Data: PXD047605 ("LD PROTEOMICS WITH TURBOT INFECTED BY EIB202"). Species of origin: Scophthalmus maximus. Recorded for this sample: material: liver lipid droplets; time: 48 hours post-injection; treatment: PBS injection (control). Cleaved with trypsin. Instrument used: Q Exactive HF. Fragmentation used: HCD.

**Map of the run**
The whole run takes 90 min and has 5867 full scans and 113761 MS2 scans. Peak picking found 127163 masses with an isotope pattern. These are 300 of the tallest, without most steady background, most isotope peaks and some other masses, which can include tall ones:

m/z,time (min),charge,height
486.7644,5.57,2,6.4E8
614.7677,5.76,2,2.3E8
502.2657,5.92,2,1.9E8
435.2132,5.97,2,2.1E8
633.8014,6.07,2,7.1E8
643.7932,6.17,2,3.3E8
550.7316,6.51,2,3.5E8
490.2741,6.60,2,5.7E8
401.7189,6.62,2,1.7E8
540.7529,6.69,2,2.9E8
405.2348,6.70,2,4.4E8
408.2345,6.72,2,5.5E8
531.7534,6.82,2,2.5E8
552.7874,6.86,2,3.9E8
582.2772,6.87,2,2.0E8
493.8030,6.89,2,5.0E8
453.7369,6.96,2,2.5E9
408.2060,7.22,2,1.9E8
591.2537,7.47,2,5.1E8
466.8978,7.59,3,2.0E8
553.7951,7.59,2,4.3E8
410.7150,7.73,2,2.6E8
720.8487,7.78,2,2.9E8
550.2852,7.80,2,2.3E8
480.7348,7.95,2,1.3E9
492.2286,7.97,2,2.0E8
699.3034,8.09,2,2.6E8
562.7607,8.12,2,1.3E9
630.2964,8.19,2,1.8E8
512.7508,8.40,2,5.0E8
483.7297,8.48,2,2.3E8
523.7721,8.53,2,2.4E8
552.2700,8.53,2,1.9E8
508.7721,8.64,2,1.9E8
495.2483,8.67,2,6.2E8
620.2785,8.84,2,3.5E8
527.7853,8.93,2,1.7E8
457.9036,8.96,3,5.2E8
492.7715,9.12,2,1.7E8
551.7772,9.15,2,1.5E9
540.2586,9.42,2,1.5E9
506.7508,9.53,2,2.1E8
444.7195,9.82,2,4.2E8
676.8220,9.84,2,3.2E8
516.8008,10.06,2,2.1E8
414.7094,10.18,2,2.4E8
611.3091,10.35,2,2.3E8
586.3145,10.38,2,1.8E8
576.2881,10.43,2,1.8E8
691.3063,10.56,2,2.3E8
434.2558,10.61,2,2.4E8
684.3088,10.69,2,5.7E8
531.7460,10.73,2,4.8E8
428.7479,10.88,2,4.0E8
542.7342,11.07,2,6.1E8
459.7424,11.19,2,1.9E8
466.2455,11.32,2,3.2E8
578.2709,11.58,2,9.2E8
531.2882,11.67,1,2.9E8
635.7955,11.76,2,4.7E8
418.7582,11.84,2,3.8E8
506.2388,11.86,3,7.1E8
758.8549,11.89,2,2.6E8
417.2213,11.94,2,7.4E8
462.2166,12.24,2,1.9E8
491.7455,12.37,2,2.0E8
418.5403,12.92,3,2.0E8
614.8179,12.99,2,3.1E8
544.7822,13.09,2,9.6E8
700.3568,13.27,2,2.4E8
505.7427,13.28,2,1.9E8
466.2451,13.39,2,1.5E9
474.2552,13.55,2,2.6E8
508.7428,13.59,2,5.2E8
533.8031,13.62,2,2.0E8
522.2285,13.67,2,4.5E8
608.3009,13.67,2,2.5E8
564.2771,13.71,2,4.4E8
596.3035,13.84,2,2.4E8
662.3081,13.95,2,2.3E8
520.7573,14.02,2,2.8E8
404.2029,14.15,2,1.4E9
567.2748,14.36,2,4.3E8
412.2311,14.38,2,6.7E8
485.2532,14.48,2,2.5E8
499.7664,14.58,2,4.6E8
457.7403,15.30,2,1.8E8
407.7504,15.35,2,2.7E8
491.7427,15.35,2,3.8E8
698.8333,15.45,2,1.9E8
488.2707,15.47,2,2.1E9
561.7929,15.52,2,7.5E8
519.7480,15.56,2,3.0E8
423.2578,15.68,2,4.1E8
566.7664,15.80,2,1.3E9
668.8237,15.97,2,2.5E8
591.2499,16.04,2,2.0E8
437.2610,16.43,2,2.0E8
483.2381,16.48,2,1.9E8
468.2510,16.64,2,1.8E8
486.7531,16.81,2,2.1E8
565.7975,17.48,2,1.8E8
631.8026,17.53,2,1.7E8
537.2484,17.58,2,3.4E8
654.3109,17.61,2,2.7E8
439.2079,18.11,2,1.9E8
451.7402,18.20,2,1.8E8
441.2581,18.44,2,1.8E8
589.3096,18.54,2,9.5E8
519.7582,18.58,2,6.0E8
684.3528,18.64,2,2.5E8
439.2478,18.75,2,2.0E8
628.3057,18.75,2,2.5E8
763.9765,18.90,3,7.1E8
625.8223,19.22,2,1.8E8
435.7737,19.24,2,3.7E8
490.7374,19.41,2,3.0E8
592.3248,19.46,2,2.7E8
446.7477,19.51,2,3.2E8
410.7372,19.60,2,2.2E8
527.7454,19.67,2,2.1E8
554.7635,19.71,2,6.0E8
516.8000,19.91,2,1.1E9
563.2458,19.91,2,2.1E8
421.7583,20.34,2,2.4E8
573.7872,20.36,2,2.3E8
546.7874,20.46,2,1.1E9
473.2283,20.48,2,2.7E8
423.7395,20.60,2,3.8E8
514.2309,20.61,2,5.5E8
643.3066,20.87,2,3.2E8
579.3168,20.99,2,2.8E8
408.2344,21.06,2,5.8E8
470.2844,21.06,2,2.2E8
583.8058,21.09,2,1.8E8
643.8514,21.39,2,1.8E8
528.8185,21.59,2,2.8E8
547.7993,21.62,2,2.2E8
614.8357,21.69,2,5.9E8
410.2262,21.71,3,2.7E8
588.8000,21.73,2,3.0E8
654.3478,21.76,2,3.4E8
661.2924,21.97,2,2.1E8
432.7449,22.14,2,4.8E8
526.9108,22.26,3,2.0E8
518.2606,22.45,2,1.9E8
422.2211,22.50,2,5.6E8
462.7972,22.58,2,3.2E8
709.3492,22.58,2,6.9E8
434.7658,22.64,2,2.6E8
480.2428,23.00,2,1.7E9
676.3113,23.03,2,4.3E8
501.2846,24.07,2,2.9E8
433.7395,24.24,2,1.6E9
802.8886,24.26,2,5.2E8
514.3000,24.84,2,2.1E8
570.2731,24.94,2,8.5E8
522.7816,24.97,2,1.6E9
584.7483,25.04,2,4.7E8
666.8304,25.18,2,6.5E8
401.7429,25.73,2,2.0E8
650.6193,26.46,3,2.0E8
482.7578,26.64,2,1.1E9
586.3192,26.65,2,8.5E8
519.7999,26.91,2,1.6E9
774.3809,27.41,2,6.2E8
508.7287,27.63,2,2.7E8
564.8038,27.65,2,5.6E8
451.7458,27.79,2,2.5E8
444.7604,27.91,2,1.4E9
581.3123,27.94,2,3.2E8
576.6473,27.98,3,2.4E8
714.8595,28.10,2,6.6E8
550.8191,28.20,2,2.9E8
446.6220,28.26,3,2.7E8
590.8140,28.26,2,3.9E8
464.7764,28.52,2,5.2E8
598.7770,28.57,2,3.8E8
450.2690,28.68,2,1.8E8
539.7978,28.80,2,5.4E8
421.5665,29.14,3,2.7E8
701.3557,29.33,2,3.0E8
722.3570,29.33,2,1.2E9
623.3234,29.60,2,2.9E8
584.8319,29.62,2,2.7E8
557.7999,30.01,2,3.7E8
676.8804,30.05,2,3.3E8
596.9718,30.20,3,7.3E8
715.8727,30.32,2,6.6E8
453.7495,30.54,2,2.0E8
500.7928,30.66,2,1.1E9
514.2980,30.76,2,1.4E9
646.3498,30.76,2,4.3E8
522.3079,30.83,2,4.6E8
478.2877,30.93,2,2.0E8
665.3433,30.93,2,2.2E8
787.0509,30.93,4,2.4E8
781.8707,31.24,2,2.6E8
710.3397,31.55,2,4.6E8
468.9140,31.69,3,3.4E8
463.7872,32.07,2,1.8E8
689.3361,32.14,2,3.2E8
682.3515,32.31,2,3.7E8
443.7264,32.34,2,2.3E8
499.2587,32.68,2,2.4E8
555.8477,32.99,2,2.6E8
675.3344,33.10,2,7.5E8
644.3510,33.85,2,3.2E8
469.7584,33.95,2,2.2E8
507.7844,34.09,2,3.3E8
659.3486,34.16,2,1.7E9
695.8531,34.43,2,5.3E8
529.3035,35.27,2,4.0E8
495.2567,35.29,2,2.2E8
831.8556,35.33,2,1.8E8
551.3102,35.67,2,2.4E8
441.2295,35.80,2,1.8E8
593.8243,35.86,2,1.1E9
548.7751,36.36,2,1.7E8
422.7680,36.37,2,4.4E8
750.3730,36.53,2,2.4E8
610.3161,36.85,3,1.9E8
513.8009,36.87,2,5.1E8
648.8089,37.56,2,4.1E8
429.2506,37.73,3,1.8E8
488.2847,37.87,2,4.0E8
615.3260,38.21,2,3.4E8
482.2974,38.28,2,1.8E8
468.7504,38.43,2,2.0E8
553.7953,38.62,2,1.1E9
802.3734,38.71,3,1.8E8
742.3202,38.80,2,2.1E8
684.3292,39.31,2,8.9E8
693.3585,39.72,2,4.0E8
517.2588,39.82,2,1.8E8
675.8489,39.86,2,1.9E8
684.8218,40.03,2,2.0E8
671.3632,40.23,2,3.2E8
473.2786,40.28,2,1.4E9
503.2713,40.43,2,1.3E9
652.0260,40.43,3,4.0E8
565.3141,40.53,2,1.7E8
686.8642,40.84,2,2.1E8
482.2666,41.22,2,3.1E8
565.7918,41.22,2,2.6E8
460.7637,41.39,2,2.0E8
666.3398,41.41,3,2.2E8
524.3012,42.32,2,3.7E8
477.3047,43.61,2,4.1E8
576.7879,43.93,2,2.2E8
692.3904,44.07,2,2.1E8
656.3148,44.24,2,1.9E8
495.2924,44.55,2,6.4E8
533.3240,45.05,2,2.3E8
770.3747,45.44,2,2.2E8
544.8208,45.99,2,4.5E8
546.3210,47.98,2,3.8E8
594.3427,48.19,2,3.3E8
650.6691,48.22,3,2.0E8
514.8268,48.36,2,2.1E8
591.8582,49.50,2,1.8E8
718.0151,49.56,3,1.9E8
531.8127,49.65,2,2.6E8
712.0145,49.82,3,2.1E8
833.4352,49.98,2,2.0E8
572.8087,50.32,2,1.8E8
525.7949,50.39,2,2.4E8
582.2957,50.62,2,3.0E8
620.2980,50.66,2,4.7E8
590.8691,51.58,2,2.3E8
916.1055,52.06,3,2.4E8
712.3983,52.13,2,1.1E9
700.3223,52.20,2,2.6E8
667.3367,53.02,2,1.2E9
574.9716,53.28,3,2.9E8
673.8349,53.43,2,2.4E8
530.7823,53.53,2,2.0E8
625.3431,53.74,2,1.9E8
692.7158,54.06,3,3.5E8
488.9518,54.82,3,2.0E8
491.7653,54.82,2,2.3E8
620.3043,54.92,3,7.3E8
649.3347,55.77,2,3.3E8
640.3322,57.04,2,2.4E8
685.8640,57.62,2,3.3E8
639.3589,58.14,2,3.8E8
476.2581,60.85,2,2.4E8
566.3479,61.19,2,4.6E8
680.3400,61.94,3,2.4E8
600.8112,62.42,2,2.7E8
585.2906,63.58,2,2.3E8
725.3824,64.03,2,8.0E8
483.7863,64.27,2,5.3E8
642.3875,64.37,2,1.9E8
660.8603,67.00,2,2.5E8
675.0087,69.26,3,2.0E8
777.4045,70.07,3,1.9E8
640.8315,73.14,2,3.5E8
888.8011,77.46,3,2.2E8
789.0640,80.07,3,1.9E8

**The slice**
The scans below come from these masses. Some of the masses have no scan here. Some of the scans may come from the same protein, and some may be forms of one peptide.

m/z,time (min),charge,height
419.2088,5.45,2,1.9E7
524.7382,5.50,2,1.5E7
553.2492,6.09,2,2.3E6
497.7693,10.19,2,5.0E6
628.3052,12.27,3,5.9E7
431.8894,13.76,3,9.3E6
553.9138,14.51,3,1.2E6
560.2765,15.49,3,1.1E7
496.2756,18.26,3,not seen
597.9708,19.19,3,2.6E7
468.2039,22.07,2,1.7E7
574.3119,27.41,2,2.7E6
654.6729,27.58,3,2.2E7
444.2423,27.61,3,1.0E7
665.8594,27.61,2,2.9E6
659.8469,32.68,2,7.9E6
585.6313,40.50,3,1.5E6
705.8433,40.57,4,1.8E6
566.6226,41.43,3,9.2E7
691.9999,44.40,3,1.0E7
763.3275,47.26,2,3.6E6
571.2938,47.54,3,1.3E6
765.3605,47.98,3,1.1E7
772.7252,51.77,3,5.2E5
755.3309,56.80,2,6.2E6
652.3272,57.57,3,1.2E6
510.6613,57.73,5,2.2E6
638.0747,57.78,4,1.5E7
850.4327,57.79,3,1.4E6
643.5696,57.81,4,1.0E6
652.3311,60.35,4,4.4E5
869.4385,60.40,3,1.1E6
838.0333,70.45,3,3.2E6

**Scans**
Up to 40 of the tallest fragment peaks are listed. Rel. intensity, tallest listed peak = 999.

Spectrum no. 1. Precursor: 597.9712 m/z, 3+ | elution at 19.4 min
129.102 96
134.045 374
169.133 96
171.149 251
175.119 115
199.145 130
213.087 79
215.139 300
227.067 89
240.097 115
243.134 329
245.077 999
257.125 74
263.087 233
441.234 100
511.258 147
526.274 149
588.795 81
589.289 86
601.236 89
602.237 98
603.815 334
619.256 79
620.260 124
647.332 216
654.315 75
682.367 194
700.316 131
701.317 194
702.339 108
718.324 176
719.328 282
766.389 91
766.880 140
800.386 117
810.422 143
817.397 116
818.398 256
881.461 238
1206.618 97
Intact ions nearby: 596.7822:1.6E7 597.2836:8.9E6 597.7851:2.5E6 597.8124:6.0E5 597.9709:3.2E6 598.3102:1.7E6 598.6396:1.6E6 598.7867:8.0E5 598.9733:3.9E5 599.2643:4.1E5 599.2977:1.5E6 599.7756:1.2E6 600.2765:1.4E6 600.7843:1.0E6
Leading candidate: LEQQSPDIAQGVHVDR (99%)
Peak assignments: y1+ = 175.119, a2+ = 215.139, b2+ = 243.134, int AQG = 257.125, y8++ = 441.234, y4+ = 526.274, y11++ = 603.815, y12++ = 647.332, y6+ = 682.367, y14-H2O++ = 766.389, y14-NH3++ = 766.880, b15-H2O++ = 800.386, y7+ = 810.422, y8+ = 881.461, y11+ = 1206.618

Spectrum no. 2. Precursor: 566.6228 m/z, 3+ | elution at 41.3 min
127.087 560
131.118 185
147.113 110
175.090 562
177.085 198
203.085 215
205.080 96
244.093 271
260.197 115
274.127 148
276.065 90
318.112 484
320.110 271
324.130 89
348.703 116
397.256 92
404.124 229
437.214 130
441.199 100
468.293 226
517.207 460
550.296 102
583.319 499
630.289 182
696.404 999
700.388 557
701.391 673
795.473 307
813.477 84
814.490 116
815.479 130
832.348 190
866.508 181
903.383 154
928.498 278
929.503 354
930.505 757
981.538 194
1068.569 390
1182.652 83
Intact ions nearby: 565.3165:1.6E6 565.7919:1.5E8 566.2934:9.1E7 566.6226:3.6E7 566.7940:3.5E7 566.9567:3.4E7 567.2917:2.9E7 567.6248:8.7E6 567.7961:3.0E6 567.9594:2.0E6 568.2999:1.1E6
Leading candidate: IC(cam)DQISDAVLDAHLK (99%)
Peak assignments: y1+ = 147.113, y2+ = 260.197, int DAH = 324.130, y6++ = 348.703, y3+ = 397.256, int C(cam)DQ = 404.124, int LDAH = 437.214, y4+ = 468.293, b4+ = 517.207, y5+ = 583.319, b5+ = 630.289, y6+ = 696.404, y7+ = 795.473, b7+ = 832.348, y8+ = 866.508, b8+ = 903.383, y9+ = 981.538, y10+ = 1068.569
Apparently also in the isolation window: AMDLPEDVIK (2+, m/z 565.79): b2+ = 203.085, b3+ = 318.112, y6+ = 700.388, y7+ = 813.477, y8+ = 928.498

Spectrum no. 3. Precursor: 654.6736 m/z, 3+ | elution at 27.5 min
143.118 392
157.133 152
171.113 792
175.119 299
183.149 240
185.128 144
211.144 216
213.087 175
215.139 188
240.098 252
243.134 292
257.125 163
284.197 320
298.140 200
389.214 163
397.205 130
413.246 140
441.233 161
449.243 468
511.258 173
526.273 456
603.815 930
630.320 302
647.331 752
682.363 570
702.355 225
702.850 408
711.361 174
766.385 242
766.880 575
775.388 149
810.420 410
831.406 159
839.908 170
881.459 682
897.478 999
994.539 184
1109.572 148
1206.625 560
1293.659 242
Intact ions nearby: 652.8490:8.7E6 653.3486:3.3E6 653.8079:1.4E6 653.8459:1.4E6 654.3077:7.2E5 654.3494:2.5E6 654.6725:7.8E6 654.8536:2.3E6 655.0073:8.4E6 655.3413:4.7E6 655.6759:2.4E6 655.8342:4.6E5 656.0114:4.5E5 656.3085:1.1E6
Against scan 1, the neutral mass is about 170.11 Da heavier. The peaks in common include that scan's y4+, y6+, y7+, y8+, y8++, y11+, y11++ and y12++.
Leading candidate: VALEQQSPDIAQGVHVDR (99%)
Peak assignments: a2+ = 143.118, int AL-CO = 157.133, b2+ = 171.113, y1+ = 175.119, int AL = 185.128, int PD = 213.087, int LE-CO = 215.139, int LE = 243.134, int QQ = 257.125, b3+ = 284.197, y3+ = 389.214, y7-NH3++ = 397.205, y8++ = 441.233, y4+ = 526.273, y11++ = 603.815, y12++ = 647.331, y6+ = 682.363, y13-H2O++ = 702.355, y13-NH3++ = 702.850, y13++ = 711.361, y14-H2O++ = 766.385, y14-NH3++ = 766.880, y14++ = 775.388, y7+ = 810.420, y15++ = 839.908, y8+ = 881.459, y9+ = 994.539, y10+ = 1109.572, y11+ = 1206.625, y12+ = 1293.659

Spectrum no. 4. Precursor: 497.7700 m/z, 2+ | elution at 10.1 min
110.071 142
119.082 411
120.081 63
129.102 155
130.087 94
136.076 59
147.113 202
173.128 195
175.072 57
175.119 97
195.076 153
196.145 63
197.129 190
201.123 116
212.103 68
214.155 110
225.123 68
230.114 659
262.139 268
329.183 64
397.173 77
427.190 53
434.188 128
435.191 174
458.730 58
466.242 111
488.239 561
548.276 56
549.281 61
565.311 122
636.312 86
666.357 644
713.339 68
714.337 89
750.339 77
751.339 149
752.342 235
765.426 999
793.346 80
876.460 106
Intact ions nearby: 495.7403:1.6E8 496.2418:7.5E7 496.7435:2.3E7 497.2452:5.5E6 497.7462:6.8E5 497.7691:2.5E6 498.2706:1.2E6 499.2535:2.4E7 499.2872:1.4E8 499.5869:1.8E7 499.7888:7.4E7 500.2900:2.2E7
Leading candidate: TQVTVQYR (99%)
Peak assignments: imm(Y) = 136.076, int VT-CO = 173.128, y1+ = 175.119, int VT = 201.123, b2-H2O+ = 212.103, b2+ = 230.114, b3+ = 329.183, y3+ = 466.242, y4-NH3+ = 548.276, y4+ = 565.311, y5+ = 666.357, y6+ = 765.426, y7-NH3+ = 876.460

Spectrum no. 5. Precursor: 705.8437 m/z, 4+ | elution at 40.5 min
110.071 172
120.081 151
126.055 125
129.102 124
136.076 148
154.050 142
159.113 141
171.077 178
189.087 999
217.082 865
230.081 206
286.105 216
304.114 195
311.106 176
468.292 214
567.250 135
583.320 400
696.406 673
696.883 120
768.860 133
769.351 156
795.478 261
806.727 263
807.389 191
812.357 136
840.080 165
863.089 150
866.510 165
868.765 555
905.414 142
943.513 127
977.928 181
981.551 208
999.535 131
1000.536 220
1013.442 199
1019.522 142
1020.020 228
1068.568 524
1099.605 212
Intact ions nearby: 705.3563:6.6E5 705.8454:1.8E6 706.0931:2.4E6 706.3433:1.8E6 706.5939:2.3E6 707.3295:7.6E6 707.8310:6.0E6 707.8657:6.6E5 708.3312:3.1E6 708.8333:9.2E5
Against scan 2, this peptide measures about 1122.50 Da heavier. Recurring here: scan 2's y4+, y5+, y6+, y7+, y8+ and y10+.
Leading candidate: SESVGEGHPDKIC(cam)DQISDAVLDAHLK (90%)
Peak assignments: imm(H) = 110.071, y1-H2O+ = 129.102, a2+ = 189.087, b2+ = 217.082, b3-H2O+ = 286.105, b3+ = 304.114, y4+ = 468.292, y5+ = 583.320, y6+ = 696.406, y7+ = 795.478, y22+++ = 806.727, y8+ = 866.510, y24+++ = 868.765, b18++ = 977.928, b19++ = 1013.442, y18++ = 1019.522, y18++ M+1 = 1020.020, y10+ = 1068.568

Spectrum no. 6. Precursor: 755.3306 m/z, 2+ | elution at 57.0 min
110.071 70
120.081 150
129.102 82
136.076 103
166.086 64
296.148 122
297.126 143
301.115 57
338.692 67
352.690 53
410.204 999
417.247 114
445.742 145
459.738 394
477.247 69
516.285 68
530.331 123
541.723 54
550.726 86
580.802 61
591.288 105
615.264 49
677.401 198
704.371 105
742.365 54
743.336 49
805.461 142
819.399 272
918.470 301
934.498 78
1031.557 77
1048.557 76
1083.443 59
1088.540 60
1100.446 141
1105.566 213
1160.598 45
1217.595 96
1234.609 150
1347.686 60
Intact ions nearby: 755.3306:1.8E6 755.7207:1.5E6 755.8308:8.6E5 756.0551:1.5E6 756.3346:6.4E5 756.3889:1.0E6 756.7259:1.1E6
Leading candidate: QEEDIGAGDQGLMF (80%); else something else (20%)
Peak assignments: imm(F) = 120.081, y1+ = 166.086, y2+ = 297.126, int GDQ = 301.115, b5+ = 615.264, b11+ = 1100.446

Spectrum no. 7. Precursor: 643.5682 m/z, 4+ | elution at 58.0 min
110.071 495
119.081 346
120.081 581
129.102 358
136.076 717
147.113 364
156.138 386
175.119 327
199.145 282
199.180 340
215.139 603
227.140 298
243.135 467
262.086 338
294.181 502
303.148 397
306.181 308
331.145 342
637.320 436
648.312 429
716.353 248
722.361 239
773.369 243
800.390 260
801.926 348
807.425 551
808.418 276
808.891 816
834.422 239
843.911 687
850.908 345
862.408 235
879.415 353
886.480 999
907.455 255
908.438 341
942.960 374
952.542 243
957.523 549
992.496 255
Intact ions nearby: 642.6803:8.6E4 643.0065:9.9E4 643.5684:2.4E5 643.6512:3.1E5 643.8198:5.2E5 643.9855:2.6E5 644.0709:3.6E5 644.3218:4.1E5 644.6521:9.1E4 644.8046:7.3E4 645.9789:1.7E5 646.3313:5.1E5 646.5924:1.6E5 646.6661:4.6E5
Leading candidate: TC(cam)NVLVALEQQSPDIAQGVHVDR with a sodium ion in place of a proton (+21.982 Da) (unlocalised) (40%); else something else (60%)
Peak assignments: imm(H) = 110.071, y1+ = 175.119, b2+ = 262.086, y15++ = 850.908, y16++ = 907.455, y17++ = 942.960, y18++ = 992.496

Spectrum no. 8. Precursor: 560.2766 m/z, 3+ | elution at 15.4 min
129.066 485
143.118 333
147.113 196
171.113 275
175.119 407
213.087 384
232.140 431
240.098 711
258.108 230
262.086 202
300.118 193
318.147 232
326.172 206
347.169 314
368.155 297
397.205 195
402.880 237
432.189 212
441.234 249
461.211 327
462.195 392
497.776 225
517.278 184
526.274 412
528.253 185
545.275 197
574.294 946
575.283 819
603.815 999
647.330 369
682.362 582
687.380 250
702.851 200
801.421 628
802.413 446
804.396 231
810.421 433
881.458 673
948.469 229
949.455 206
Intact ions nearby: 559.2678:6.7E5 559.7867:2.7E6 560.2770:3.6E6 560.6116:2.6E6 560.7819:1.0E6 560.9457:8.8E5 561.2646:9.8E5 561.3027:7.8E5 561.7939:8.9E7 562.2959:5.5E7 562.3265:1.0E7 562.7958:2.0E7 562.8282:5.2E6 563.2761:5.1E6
Against scan 1, the neutral mass is about 113.08 Da lighter. Shared peaks include that scan's y1+, y4+, y6+, y7+, y8+, y8++, y11++ and y12++.
Leading candidate: EQQSPDIAQGVHVDR (99%)
Peak assignments: y1+ = 175.119, int PD = 213.087, b2-H2O+ = 240.098, b2+ = 258.108, int SPD = 300.118, int PDI = 326.172, b3-H2O+ = 368.155, y7-NH3++ = 397.205, y8++ = 441.234, y9++ = 497.776, y4+ = 526.274, y11++ = 603.815, y12++ = 647.330, y6+ = 682.362, y13-NH3++ = 702.851, y7+ = 810.421, y8+ = 881.458

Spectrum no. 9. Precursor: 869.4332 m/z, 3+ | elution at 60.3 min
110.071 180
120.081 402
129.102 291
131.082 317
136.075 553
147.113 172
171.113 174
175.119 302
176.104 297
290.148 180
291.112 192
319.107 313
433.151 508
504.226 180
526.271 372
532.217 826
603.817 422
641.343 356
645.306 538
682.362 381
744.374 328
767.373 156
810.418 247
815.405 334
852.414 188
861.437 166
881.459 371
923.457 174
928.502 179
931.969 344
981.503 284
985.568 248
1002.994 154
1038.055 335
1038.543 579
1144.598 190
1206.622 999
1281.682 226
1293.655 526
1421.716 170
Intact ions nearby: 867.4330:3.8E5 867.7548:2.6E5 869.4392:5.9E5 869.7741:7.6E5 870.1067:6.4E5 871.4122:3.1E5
Against scan 3, the neutral mass is about 644.28 Da heavier. The peaks in common include scan 3's y1+, y4+, y6+, y7+, y8+, y11+, y11++ and y12+. Moved by the same mass: scan 3's b2+ to 815.405 (b7+ here).
Leading candidate: (cam)-TC(cam)NVLVALEQQSPDIAQGVHVDR (90%)
Peak assignments: imm(H) = 110.071, a1+ = 131.082, int VA = 171.113, y1+ = 175.119, y2+ = 290.148, a2+ = 291.112, b2+ = 319.107, b3+ = 433.151, a4+ = 504.226, y4+ = 526.271, b4+ = 532.217, y11++ = 603.817, b5+ = 645.306, y6+ = 682.362, b6+ = 744.374, y7+ = 810.418, b7+ = 815.405, y8+ = 881.459, y17-NH3++ = 923.457, b8+ = 928.502, y17++ = 931.969, y18++ = 981.503, y19++ = 1038.055, y21++ = 1144.598, y11+ = 1206.622, y12+ = 1293.655, y13+ = 1421.716

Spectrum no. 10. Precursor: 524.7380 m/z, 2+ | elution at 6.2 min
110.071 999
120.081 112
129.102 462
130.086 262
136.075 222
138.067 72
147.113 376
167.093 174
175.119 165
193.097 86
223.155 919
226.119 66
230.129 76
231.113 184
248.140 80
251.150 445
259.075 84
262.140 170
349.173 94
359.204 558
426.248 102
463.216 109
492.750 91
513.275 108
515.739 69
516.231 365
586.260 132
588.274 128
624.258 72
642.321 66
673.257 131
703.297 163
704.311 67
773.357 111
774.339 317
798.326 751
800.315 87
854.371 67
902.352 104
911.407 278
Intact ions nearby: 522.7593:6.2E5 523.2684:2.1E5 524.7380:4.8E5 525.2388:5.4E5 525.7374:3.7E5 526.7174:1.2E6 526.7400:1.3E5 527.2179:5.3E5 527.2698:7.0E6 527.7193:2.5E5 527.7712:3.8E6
Leading candidate: HIGYDNSDK (99%)
Peak assignments: imm(H) = 110.071, y1-H2O+ = 129.102, y1-NH3+ = 130.086, imm(Y) = 136.075, y1+ = 147.113, a2+ = 223.155, b2+ = 251.150, y2+ = 262.140, y3+ = 349.173, y4+ = 463.216, precursor-H2O++ = 515.739, precursor-NH3++ = 516.231, b5+ = 586.260, y7+ = 798.326, b8+ = 902.352, y8+ = 911.407
Apparently also in the isolation window: QFADNDPSR (2+, m/z 525.24): y1+ = 175.119, y3+ = 359.204, y5+ = 588.274, y6+ = 703.297, y7+ = 774.339

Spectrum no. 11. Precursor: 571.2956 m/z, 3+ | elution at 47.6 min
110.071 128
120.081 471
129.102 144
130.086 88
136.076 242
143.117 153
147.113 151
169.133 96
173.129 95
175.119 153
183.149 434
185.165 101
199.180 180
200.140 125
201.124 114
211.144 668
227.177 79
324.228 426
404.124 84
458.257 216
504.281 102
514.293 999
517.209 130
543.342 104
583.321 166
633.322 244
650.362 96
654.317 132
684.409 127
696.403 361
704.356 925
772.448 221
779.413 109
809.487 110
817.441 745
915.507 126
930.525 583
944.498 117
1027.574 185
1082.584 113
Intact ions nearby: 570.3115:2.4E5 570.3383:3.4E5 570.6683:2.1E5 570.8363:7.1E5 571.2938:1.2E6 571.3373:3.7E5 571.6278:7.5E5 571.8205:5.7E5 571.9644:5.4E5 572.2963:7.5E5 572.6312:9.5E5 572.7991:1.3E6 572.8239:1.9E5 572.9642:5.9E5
Leading candidate: IC(cam)DQISDAILDAHLK (90%)
Peak assignments: imm(H) = 110.071, y1-H2O+ = 129.102, y1-NH3+ = 130.086, y1+ = 147.113, b4+ = 517.209, y5+ = 583.321, y6+ = 696.403, y7+ = 809.487, y10+ = 1082.584

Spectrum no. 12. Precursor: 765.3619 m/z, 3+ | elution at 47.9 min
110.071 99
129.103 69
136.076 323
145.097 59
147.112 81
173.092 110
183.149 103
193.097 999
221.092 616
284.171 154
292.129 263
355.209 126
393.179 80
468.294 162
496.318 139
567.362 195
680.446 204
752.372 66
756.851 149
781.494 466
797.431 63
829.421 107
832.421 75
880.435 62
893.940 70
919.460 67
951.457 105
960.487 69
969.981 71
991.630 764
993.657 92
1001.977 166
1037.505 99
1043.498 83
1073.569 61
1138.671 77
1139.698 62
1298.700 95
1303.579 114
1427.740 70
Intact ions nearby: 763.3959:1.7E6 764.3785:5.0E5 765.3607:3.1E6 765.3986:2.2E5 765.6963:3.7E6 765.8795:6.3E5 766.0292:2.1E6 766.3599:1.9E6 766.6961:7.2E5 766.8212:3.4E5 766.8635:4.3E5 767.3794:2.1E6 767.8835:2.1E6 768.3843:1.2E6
Leading candidate: GYATDETEEC(cam)M(ox)PLTIVLAHK (99%)
Peak assignments: imm(H) = 110.071, y1-H2O+ = 129.103, imm(Y) = 136.076, int AT-CO = 145.097, y1+ = 147.112, int AT = 173.092, a2+ = 193.097, b2+ = 221.092, y2+ = 284.171, b3+ = 292.129, y3+ = 355.209, b4+ = 393.179, y4+ = 468.294, y9++ = 496.318, y5+ = 567.362, y6+ = 680.446, y7+ = 781.494, y14++ = 829.421, y15++ = 893.940, y16-CH4SO++ = 919.460, y16++ = 951.457, y17-CH4SO++ = 969.981, y9+ = 991.630, y17++ = 1001.977, y18++ = 1037.505, y10+ = 1138.671, y11+ = 1298.700, y12+ = 1427.740

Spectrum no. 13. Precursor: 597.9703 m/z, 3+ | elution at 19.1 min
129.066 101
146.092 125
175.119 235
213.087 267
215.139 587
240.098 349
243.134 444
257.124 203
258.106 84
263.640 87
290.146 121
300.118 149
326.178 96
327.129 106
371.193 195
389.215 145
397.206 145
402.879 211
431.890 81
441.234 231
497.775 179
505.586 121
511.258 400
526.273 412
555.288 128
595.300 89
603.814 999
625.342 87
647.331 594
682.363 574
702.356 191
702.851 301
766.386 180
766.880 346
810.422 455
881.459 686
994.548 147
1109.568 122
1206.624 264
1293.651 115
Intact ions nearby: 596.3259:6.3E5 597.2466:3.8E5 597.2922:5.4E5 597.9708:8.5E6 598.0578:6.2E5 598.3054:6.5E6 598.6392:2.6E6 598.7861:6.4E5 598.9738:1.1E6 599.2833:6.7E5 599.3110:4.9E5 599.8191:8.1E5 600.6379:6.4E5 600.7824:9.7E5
The same precursor as scan 1 and at about the same time. Recurring here: that scan's y4+, y6+, y7+, y8+, y8++, y11+, y11++ and y12++.
Leading candidate: LEQQSPDIAQGVHVDR (99%)
Peak assignments: y1+ = 175.119, int PD = 213.087, a2+ = 215.139, b2+ = 243.134, int QQ = 257.124, y4++ = 263.640, y2+ = 290.146, int SPD = 300.118, b3+ = 371.193, y3+ = 389.215, int PDIA = 397.206, y8++ = 441.234, y9++ = 497.775, y4+ = 526.273, y10++ = 555.288, y11-NH3++ = 595.300, y11++ = 603.814, y5+ = 625.342, y12++ = 647.331, y6+ = 682.363, b13++ = 702.356, y13-NH3++ = 702.851, y14-H2O++ = 766.386, y14-NH3++ = 766.880, y7+ = 810.422, y8+ = 881.459, y9+ = 994.548, y10+ = 1109.568, y11+ = 1206.624, y12+ = 1293.651

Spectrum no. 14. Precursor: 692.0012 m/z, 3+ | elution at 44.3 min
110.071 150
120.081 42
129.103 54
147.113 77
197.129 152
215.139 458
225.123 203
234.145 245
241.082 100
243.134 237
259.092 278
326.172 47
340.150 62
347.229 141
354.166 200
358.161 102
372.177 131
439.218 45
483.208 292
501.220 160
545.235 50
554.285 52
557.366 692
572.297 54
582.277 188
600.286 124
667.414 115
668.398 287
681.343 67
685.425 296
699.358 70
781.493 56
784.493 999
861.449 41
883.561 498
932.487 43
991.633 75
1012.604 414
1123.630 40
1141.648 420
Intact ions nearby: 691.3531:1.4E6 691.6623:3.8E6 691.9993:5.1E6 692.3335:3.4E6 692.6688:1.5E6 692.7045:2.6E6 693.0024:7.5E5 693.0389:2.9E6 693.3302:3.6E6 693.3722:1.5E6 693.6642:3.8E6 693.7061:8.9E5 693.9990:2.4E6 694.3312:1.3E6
Compared with scan 12, the neutral mass is about 220.08 Da lighter. Recurring here: that scan's y1+, y7+ and y9+.
Leading candidate: ATDETEEC(cam)M(ox)PLTIVLAHK (55%); else something else (45%)
Peak assignments: imm(H) = 110.071, y1-H2O+ = 129.103, y1+ = 147.113, y7+ = 781.493, y9+ = 991.633

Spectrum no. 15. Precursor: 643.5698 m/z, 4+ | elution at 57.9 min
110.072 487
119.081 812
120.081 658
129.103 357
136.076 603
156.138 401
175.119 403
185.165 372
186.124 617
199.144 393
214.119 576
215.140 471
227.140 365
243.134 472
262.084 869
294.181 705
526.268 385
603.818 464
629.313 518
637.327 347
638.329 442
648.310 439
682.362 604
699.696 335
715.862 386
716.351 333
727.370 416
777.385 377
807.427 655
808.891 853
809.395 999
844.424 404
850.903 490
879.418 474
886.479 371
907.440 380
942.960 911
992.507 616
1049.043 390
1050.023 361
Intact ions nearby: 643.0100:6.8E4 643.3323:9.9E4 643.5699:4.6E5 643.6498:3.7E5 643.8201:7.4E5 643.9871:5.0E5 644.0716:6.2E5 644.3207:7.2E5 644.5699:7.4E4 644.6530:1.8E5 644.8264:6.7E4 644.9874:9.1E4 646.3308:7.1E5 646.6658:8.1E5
Leading candidate: TC(cam)NVLVALEQQSPDIAQGVHVDR and a sodium ion in place of a proton (+21.982 Da), position not fixed by the fragments (40%); else something else (60%)
Peak assignments: imm(H) = 110.072, y1+ = 175.119, b2+ = 262.084, y4+ = 526.268, y11++ = 603.818, y12-H2O++ = 638.329, y6+ = 682.362, y19+++ = 699.696, y15++ = 850.903, y16++ = 907.440, y17++ = 942.960, y18++ = 992.507, y19++ = 1049.043

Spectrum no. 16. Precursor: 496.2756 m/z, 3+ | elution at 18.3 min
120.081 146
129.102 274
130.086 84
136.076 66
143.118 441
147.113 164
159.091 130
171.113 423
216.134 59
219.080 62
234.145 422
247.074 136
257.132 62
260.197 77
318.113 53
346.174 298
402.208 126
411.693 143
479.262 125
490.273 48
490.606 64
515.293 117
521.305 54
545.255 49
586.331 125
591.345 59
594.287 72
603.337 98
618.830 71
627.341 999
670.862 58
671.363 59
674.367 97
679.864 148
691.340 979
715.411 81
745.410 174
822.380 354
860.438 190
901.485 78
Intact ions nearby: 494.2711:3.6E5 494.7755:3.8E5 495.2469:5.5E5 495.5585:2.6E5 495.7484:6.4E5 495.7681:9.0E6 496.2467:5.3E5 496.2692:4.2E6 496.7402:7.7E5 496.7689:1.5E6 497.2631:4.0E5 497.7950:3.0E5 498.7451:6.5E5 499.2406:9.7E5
Leading candidate: RSGTIAWLRPDSK (99%)
Peak assignments: y1-H2O+ = 129.102, y1-NH3+ = 130.086, y1+ = 147.113, imm(W) = 159.091, y2-H2O+ = 216.134, y2+ = 234.145, b4+ = 402.208, precursor-H2O+++ = 490.273, precursor-NH3+++ = 490.606, b5+ = 515.293, b9++ = 521.305, b6+ = 586.331, b11-NH3++ = 618.830, b11++ = 627.341, b12++ = 670.862, b12++ M+1 = 671.363, y6+ = 715.411, y7+ = 901.485
Apparently also in the isolation window: MDAAVEDLK (2+, m/z 496.24): b2+ = 247.074, y2+ = 260.197, b3+ = 318.113, y5+ = 603.337, y6+ = 674.367, y7+ = 745.410, y8+ = 860.438

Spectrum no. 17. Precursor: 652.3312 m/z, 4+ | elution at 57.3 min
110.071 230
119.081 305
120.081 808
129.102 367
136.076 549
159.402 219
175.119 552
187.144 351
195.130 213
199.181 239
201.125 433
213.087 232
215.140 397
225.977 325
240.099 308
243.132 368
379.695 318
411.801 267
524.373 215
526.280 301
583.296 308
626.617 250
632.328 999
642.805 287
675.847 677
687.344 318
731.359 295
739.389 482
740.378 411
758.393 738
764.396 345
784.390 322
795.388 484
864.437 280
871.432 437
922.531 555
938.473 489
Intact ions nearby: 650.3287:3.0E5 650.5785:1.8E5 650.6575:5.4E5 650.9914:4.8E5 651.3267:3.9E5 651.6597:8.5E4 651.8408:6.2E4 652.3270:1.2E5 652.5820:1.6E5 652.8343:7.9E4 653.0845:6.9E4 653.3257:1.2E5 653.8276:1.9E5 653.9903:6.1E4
Leading candidate: TC(cam)NVLVALEQQSPDIAQGVH(cam)VDR (35%); else something else (65%)
Peak assignments: imm(H) = 110.071, y1+ = 175.119, int PD = 213.087, int LE-CO = 215.140, int LE = 243.132, y9++ = 526.280, y4+ = 583.296, y11++ = 632.328, y12++ = 675.847, b6+ = 687.344, y13-NH3++ = 731.359, y6+ = 739.389, b7-H2O+ = 740.378, b7+ = 758.393, y14-NH3++ = 795.388, y8+ = 938.473

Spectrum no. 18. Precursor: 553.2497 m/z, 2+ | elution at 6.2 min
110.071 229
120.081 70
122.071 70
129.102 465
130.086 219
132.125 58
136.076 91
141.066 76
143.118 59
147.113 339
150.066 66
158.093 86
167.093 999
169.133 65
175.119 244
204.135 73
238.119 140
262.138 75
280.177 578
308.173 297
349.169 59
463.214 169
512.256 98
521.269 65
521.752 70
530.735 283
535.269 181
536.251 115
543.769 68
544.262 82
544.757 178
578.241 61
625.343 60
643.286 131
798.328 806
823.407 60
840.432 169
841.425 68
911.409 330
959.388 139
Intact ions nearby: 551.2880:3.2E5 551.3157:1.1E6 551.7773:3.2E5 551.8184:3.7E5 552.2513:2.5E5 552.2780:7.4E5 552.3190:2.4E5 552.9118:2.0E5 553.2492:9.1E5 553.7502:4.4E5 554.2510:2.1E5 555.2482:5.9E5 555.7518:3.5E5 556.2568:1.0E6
Compared with scan 10, this peptide measures about 57.02 Da heavier. Shared peaks include scan 10's y1+, y2+, y3+, y4+, y7+ and y8+. Shifted by that mass: scan 10's b2+ to 308.173, b5+ to 643.286, b8+ to 959.388.
Leading candidate: H(cam)IGYDNSDK (60%); else (cam)-HIGYDNSDK (30%)
Peak assignments (top candidate): imm(H) = 110.071, y1-H2O+ = 129.102, y1-NH3+ = 130.086, imm(Y) = 136.076, y1+ = 147.113, a1+ = 167.093, y2+ = 262.138, a2+ = 280.177, b2+ = 308.173, y3+ = 349.169, y4+ = 463.214, y5+ = 578.241, b5+ = 643.286, y7+ = 798.328, y8+ = 911.409, b8+ = 959.388

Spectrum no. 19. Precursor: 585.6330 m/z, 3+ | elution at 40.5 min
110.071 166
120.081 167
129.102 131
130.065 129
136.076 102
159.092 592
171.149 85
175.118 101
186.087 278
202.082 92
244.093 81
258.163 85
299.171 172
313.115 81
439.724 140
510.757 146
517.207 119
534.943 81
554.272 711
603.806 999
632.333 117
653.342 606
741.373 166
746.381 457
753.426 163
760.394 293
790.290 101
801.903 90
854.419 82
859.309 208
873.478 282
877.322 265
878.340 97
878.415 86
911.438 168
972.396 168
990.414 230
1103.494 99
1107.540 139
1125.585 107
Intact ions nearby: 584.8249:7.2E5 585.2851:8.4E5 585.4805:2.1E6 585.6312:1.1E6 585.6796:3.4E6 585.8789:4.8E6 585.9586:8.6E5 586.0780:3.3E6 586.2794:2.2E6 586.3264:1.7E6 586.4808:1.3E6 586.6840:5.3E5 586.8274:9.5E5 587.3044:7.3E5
Leading candidate: IC(cam)DQISDAVLDAH(cam)LK (35%); else something else (65%)
Peak assignments: imm(H) = 110.071, y1-H2O+ = 129.102, b4+ = 517.207, y13++ = 741.373, y6+ = 753.426, y10+ = 1125.585

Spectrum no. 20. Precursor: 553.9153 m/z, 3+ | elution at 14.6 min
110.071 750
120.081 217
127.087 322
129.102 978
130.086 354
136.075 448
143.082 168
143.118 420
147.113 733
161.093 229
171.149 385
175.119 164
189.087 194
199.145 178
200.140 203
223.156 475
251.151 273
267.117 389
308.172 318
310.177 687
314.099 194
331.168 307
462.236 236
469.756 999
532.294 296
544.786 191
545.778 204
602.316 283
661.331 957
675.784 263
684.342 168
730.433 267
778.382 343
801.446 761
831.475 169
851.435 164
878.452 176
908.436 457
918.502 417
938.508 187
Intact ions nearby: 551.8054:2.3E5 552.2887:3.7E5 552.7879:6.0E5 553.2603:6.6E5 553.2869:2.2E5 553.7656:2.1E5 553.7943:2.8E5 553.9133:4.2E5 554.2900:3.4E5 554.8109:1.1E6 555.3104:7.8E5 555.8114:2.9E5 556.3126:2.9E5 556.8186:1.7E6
Leading candidate: HIGYDN(deam)SDKGFDYK (60%); else something else (40%)
Peak assignments: imm(H) = 110.071, imm(F) = 120.081, y1-H2O+ = 129.102, y1-NH3+ = 130.086, imm(Y) = 136.075, y1+ = 147.113, a2+ = 223.156, b2+ = 251.151, b3+ = 308.172, y2+ = 310.177, b12++ = 675.784

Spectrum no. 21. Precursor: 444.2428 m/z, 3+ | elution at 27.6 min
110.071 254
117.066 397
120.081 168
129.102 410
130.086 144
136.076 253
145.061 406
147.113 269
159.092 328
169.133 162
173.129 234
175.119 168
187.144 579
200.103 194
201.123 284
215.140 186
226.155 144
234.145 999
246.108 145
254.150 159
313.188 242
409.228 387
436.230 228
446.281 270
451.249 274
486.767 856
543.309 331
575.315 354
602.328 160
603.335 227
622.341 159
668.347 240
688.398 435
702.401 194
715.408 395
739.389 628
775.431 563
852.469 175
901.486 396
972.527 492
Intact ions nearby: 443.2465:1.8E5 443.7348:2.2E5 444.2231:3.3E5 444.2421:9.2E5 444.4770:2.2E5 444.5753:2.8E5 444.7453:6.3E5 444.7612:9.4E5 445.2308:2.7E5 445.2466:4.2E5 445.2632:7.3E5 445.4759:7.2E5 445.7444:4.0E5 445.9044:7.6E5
Relative to scan 16, this peptide measures about 156.10 Da lighter. Shared peaks include that scan's y1+, y2+, y6+ and y7+. Moved by the same mass: scan 16's b4+ to 246.108 (b3+ here).
Leading candidate: SGTIAWLRPDSK (99%)
Peak assignments: a2+ = 117.066, y1-H2O+ = 129.102, y1-NH3+ = 130.086, b2+ = 145.061, y1+ = 147.113, imm(W) = 159.092, int TI-CO = 187.144, int TI = 215.140, y2+ = 234.145, b3+ = 246.108, y7++ = 451.249, y8++ = 486.767, y9++ = 543.309, y5+ = 602.328, y11++ = 622.341, y6+ = 715.408, y7+ = 901.486, y8+ = 972.527

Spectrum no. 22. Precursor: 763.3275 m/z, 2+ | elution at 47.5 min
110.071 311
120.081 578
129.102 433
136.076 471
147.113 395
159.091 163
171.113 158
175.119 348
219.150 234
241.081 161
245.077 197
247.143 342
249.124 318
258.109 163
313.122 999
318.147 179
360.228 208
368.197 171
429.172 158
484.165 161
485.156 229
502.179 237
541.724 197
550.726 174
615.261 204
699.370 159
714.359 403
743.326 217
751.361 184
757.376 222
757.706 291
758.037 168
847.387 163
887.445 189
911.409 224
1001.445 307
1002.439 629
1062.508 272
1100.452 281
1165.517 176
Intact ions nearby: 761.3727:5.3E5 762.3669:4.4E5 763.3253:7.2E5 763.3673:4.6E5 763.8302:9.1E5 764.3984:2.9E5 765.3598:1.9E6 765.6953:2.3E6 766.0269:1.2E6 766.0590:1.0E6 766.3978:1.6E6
Leading candidate: QEEDIGAGDQGLM(ox)F (85%); else something else (15%)
Peak assignments: imm(F) = 120.081, b2-NH3+ = 241.081, y2-CH4SO+ = 249.124, b2+ = 258.109, y2+ = 313.122, int GLM(ox) = 318.147, b4-H2O+ = 484.165, b4-NH3+ = 485.156, b4+ = 502.179, b5+ = 615.261, b7+ = 743.326, y9+ = 911.409, b11+ = 1100.452

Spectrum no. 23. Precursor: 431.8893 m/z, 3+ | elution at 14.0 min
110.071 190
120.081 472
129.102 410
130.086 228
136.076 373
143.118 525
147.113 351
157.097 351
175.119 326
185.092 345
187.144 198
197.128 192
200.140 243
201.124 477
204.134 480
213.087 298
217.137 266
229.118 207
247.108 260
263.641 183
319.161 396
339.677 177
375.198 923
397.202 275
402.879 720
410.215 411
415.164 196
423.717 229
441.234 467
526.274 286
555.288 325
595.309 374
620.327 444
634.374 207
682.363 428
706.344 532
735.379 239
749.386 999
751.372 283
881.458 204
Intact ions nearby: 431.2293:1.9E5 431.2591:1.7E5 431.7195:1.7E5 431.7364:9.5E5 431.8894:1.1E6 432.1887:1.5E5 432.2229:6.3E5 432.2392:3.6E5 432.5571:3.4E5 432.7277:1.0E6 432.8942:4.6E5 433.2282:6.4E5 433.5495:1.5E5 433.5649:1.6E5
Against scan 8, this peptide measures about 385.16 Da lighter. Shared peaks include that scan's y1+, y4+, y6+, y8+ and y8++.
Leading candidate: SPDIAQGVHVDR (75%); else something else (25%)
Peak assignments: imm(H) = 110.071, a2+ = 157.097, y1+ = 175.119, b2+ = 185.092, y4++ = 263.641, y7-NH3++ = 397.202, y11+++ = 402.879, y8++ = 441.234, y4+ = 526.274, y10++ = 555.288, y6+ = 682.363, y8+ = 881.458

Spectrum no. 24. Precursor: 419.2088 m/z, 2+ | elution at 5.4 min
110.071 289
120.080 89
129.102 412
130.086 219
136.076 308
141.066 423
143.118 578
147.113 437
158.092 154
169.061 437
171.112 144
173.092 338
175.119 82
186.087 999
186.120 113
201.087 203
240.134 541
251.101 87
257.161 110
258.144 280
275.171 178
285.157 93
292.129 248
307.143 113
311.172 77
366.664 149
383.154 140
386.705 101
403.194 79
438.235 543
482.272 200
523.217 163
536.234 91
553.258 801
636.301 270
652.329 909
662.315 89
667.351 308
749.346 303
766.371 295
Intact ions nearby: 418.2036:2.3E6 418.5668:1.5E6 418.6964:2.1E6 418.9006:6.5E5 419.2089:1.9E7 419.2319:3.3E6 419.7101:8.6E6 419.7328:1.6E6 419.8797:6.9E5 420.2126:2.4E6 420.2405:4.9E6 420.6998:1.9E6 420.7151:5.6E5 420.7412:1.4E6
Leading candidate: ANVDYQK (99%)
Peak assignments: y1-H2O+ = 129.102, y1-NH3+ = 130.086, imm(Y) = 136.076, y1+ = 147.113, a2+ = 158.092, b2-NH3+ = 169.061, b2+ = 186.087, a3+ = 257.161, y2-NH3+ = 258.144, y2+ = 275.171, b3+ = 285.157, int YQ = 292.129, b4-NH3+ = 383.154, y3+ = 438.235, y4-NH3+ = 536.234, y4+ = 553.258, y5+ = 652.329, y6-NH3+ = 749.346, y6+ = 766.371

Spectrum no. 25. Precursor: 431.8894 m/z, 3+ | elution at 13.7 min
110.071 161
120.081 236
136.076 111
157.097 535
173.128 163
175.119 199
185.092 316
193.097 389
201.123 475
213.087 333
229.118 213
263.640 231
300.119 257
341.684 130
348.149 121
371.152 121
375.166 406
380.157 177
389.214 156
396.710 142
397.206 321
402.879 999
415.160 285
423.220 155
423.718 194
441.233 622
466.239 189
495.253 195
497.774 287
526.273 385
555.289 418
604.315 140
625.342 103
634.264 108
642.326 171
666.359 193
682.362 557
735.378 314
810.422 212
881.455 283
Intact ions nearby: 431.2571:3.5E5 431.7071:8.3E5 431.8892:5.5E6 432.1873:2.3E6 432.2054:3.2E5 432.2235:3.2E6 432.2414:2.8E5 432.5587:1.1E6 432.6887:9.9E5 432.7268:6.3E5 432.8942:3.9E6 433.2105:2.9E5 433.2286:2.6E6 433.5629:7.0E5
Against scan 8, this peptide measures about 385.16 Da lighter. The peaks in common include that scan's y1+, y4+, y6+, y7+, y8+, y8++ and y9++.
Leading candidate: SPDIAQGVHVDR (99%)
Peak assignments: imm(H) = 110.071, a2+ = 157.097, y1+ = 175.119, b2+ = 185.092, int DI-CO = 201.123, int PD = 213.087, int DI = 229.118, y4++ = 263.640, b3+ = 300.119, y6++ = 341.684, y3+ = 389.214, y7-H2O++ = 396.710, y7-NH3++ = 397.206, y11+++ = 402.879, y8++ = 441.233, y9++ = 497.774, y4+ = 526.273, y10++ = 555.289, y5+ = 625.342, y6+ = 682.362, y7+ = 810.422, y8+ = 881.455

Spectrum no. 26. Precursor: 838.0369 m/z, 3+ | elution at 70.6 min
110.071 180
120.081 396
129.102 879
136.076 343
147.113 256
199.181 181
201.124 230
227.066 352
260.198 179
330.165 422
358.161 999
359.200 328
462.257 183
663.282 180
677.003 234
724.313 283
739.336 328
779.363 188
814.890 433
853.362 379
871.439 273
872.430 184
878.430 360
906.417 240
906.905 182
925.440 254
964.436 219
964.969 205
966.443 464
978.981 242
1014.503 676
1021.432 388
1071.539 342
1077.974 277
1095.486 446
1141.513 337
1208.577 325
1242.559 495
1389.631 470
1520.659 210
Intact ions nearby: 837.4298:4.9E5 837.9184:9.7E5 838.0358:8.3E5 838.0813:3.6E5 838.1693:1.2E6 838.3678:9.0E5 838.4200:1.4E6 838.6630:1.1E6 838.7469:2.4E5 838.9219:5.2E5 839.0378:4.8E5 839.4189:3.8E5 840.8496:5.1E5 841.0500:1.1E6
Leading candidate: (ac)-SDLLDDGSFMFTSESVGEGHPDK (90%)
Peak assignments: imm(H) = 110.071, imm(F) = 120.081, y1-H2O+ = 129.102, y1+ = 147.113, b2-H2O+ = 227.066, a3+ = 330.165, b3+ = 358.161, y7+ = 739.336, y9+ = 925.440, y19++ = 1021.432, y20++ = 1077.974, y11+ = 1141.513, y12+ = 1242.559, y13+ = 1389.631, y14+ = 1520.659

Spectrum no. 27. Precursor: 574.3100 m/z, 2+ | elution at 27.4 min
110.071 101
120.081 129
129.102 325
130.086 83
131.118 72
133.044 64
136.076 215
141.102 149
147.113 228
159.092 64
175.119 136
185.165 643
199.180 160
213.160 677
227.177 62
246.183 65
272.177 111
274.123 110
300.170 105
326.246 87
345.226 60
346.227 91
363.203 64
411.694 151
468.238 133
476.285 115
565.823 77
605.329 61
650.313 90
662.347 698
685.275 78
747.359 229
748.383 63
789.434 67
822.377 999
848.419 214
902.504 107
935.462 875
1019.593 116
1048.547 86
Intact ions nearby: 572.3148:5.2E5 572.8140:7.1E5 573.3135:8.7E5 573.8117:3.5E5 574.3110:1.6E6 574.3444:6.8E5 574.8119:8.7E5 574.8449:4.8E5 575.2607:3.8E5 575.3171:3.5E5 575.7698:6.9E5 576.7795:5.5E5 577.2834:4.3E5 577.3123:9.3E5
Leading candidate: VLLC(cam)GEITSR (99%)
Peak assignments: imm(C(cam)) = 133.044, y1+ = 175.119, a2+ = 185.165, int LL-CO = 199.180, b2+ = 213.160, int LL = 227.177, int LC(cam) = 274.123, b3+ = 326.246, y3+ = 363.203, y7++ = 411.694, y8++ = 468.238, y4+ = 476.285, y5+ = 605.329, y6+ = 662.347, y7+ = 822.377, y8+ = 935.462, y9+ = 1048.547

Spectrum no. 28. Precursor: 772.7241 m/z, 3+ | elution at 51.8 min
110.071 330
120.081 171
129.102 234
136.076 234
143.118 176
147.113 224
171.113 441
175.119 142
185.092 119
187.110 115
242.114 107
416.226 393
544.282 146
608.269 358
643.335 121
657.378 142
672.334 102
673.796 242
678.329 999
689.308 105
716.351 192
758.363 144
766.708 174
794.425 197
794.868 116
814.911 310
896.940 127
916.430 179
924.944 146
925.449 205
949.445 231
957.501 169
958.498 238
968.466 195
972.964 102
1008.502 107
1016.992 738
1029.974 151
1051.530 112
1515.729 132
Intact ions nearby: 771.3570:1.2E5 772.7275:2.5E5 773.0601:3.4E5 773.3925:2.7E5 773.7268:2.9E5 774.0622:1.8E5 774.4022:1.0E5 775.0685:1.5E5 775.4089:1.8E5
Leading candidate: AVIPSGYLDDNTIYHLQPSGR (99%)
Peak assignments: imm(H) = 110.071, imm(Y) = 136.076, a2+ = 143.118, b2+ = 171.113, y1+ = 175.119, int PS = 185.092, int PSG = 242.114, y4+ = 416.226, y5+ = 544.282, y11++ = 643.335, y6+ = 657.378, y18+++ = 678.329, y13++ = 758.363, precursor-H2O+++ = 766.708, y7+ = 794.425, y14++ = 814.911, y16-NH3++ = 916.430, y16++ = 924.944, y16++ M+1 = 925.449, y8+ = 957.501, y17++ = 968.466, y18++ = 1016.992, y13+ = 1515.729

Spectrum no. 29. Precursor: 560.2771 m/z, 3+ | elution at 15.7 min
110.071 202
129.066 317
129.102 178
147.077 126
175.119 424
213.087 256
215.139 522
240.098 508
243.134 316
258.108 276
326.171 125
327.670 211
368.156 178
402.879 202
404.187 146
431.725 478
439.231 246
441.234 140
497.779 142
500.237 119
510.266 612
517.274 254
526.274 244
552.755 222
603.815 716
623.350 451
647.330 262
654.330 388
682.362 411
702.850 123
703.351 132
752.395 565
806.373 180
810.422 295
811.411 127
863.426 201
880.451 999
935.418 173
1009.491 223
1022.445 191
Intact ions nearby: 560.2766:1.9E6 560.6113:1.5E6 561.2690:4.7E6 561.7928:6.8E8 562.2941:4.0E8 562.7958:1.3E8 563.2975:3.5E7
Same precursor as scan 8 and at about the same time. Recurring here: that scan's y1+, y4+, y6+, y7+, y8++, y9++, y11++ and y12++.
Leading candidate: EQQSPDIAQGVHVDR (99%)
Peak assignments: imm(H) = 110.071, y1+ = 175.119, b2-H2O+ = 240.098, b2+ = 258.108, int PDI = 326.171, b3-H2O+ = 368.156, y8++ = 441.234, y9++ = 497.779, y4+ = 526.274, y11++ = 603.815, y12++ = 647.330, y6+ = 682.362, y13-NH3++ = 702.850, y13-NH3++ M+1 = 703.351, y7+ = 810.422

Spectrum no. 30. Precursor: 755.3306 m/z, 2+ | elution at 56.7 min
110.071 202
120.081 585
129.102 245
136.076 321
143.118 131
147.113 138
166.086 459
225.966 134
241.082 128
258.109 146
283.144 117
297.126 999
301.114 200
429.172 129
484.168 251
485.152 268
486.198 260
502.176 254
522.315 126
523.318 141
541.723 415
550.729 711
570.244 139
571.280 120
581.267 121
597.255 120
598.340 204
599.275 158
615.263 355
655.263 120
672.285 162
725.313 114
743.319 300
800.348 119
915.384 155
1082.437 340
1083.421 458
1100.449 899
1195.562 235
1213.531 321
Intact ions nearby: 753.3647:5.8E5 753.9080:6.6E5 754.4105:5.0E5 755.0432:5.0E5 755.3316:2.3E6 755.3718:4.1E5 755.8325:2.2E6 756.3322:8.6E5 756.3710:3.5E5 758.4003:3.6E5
Compared with scan 22, the neutral mass is about 15.99 Da lighter. Shared peaks include scan 22's b2+, b4+, b5+, b7+ and b11+. Moved by the same mass: scan 22's y2+ to 297.126.
Leading candidate: QEEDIGAGDQGLMF (99%)
Peak assignments: imm(F) = 120.081, y1+ = 166.086, b2-NH3+ = 241.082, b2+ = 258.109, y2+ = 297.126, int GDQ = 301.114, b4-H2O+ = 484.168, b4-NH3+ = 485.152, b4+ = 502.176, b5-H2O+ = 597.255, b5+ = 615.263, b6-NH3+ = 655.263, b6+ = 672.285, b7-H2O+ = 725.313, b7+ = 743.319, b8+ = 800.348, b11-H2O+ = 1082.437, b11-NH3+ = 1083.421, b11+ = 1100.449, b12+ = 1213.531

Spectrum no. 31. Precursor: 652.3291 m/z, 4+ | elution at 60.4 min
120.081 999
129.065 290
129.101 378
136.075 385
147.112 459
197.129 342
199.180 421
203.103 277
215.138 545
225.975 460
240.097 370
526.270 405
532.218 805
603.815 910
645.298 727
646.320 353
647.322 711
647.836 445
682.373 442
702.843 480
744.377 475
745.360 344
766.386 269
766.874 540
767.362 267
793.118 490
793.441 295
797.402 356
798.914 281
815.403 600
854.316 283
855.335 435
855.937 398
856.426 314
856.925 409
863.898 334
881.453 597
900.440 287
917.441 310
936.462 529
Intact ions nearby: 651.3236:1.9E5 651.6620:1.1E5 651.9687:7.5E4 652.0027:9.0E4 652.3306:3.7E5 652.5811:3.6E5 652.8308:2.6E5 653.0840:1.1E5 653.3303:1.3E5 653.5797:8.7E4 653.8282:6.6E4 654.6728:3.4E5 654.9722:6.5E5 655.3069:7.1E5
Leading candidate: (cam)-TC(cam)NVLVALEQQSPDIAQGVHVDR (35%); else something else (65%)
Peak assignments: y4+ = 526.270, b4+ = 532.218, y11++ = 603.815, b5+ = 645.298, y12++ = 647.322, precursor-H2O++++ = 647.836, y6+ = 682.373, y13-NH3++ = 702.843, b6+ = 744.377, y14-H2O++ = 766.386, y14-NH3++ = 766.874, b7-H2O+ = 797.402, b7+ = 815.403, y8+ = 881.453

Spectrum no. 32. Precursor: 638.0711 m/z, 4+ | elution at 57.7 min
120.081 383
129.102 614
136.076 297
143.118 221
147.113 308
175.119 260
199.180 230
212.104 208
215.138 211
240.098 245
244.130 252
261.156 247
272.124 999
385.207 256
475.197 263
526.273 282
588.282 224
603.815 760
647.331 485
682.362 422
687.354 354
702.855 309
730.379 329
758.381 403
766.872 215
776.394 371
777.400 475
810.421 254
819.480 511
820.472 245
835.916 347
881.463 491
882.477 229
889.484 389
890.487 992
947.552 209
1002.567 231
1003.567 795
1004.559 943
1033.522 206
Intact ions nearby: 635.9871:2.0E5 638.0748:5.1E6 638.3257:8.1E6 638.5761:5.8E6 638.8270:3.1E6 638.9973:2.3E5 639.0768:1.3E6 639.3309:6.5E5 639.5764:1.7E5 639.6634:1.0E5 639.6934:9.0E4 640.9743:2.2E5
Relative to scan 9, the neutral mass is about 57.02 Da lighter. The peaks in common include that scan's y1+, y4+, y6+, y7+, y8+ and y11++. Moved by the same mass: scan 9's b4+ to 475.197, b5+ to 588.282, b6+ to 687.354, b7+ to 758.381.
Leading candidate: TC(cam)NVLVALEQQSPDIAQGVHVDR (90%)
Peak assignments: y1+ = 175.119, b4+ = 475.197, y4+ = 526.273, b5+ = 588.282, y11++ = 603.815, y12++ = 647.331, y6+ = 682.362, b6+ = 687.354, b7+ = 758.381, y14-NH3++ = 766.872, y7+ = 810.421, y8+ = 881.463
Apparently also in the isolation window: DGVILC(cam)ELINK (2+, m/z 637.35): y1+ = 147.113, y2+ = 261.156, b3+ = 272.124, b4+ = 385.207, y6+ = 776.394, y7+ = 889.484, y8+ = 1002.567

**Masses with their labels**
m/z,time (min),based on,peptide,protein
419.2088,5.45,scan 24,ANVDYQK,mat1a
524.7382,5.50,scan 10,HIGYDNSDK,mat1a
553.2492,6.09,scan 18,H(cam)IGYDNSDK (site uncertain),mat1a
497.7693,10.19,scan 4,TQVTVQYR,a variant or close relative of mat1a
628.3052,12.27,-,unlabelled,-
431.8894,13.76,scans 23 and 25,SPDIAQGVHVDR,mat1a
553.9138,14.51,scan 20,HIGYDN(deam)SDKGFDYK (uncertain),"mat1a, if the peptide is right"
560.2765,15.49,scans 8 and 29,EQQSPDIAQGVHVDR,mat1a
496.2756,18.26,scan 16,RSGTIAWLRPDSK,mat1a
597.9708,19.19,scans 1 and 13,LEQQSPDIAQGVHVDR,mat1a
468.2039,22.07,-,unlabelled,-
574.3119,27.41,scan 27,VLLC(cam)GEITSR,mat1a
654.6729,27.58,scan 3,VALEQQSPDIAQGVHVDR,mat1a
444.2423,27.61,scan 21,SGTIAWLRPDSK,mat1a
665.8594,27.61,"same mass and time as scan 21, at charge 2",SGTIAWLRPDSK,mat1a
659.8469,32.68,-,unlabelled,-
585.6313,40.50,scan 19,IC(cam)DQISDAVLDAH(cam)LK (only a guess),"mat1a, if the peptide is right"
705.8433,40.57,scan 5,SESVGEGHPDKIC(cam)DQISDAVLDAHLK,mat1a
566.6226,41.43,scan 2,IC(cam)DQISDAVLDAHLK,mat1a
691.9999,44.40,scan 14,ATDETEEC(cam)M(ox)PLTIVLAHK (uncertain),"mat1a, if the peptide is right"
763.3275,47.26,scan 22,QEEDIGAGDQGLM(ox)F,mat1a
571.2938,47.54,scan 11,IC(cam)DQISDAILDAHLK,a variant or close relative of mat1a
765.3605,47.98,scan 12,GYATDETEEC(cam)M(ox)PLTIVLAHK,mat1a
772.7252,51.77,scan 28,AVIPSGYLDDNTIYHLQPSGR,a variant or close relative of mat1a
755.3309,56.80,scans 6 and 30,QEEDIGAGDQGLMF,mat1a
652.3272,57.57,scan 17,TC(cam)NVLVALEQQSPDIAQGVH(cam)VDR (only a guess),"mat1a, if the peptide is right"
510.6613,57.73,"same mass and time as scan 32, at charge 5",TC(cam)NVLVALEQQSPDIAQGVHVDR,mat1a
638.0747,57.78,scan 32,TC(cam)NVLVALEQQSPDIAQGVHVDR,mat1a
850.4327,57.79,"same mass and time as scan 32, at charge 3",TC(cam)NVLVALEQQSPDIAQGVHVDR,mat1a
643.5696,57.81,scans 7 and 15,"TC(cam)NVLVALEQQSPDIAQGVHVDR and a sodium ion in place of a proton (+21.982 Da), position not fixed by the fragments (only a guess)","mat1a, if the peptide is right"
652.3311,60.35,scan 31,(cam)-TC(cam)NVLVALEQQSPDIAQGVHVDR (only a guess),"mat1a, if the peptide is right"
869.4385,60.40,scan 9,(cam)-TC(cam)NVLVALEQQSPDIAQGVHVDR,mat1a
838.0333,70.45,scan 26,(ac)-SDLLDDGSFMFTSESVGEGHPDK,mat1a

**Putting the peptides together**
- Scans 1, 2, 3, 4, 5, 8, 9, 10, 11, 12, 13, 16, 18, 21, 22, 24, 25, 26, 27, 28, 29, 30 and 32: 18 peptides of S-adenosylmethionine synthase (mat1a, A0A2U9CGH2) or of its close relatives. Scans 6, 7, 14, 15, 17, 19, 20, 23 and 31 may belong here too.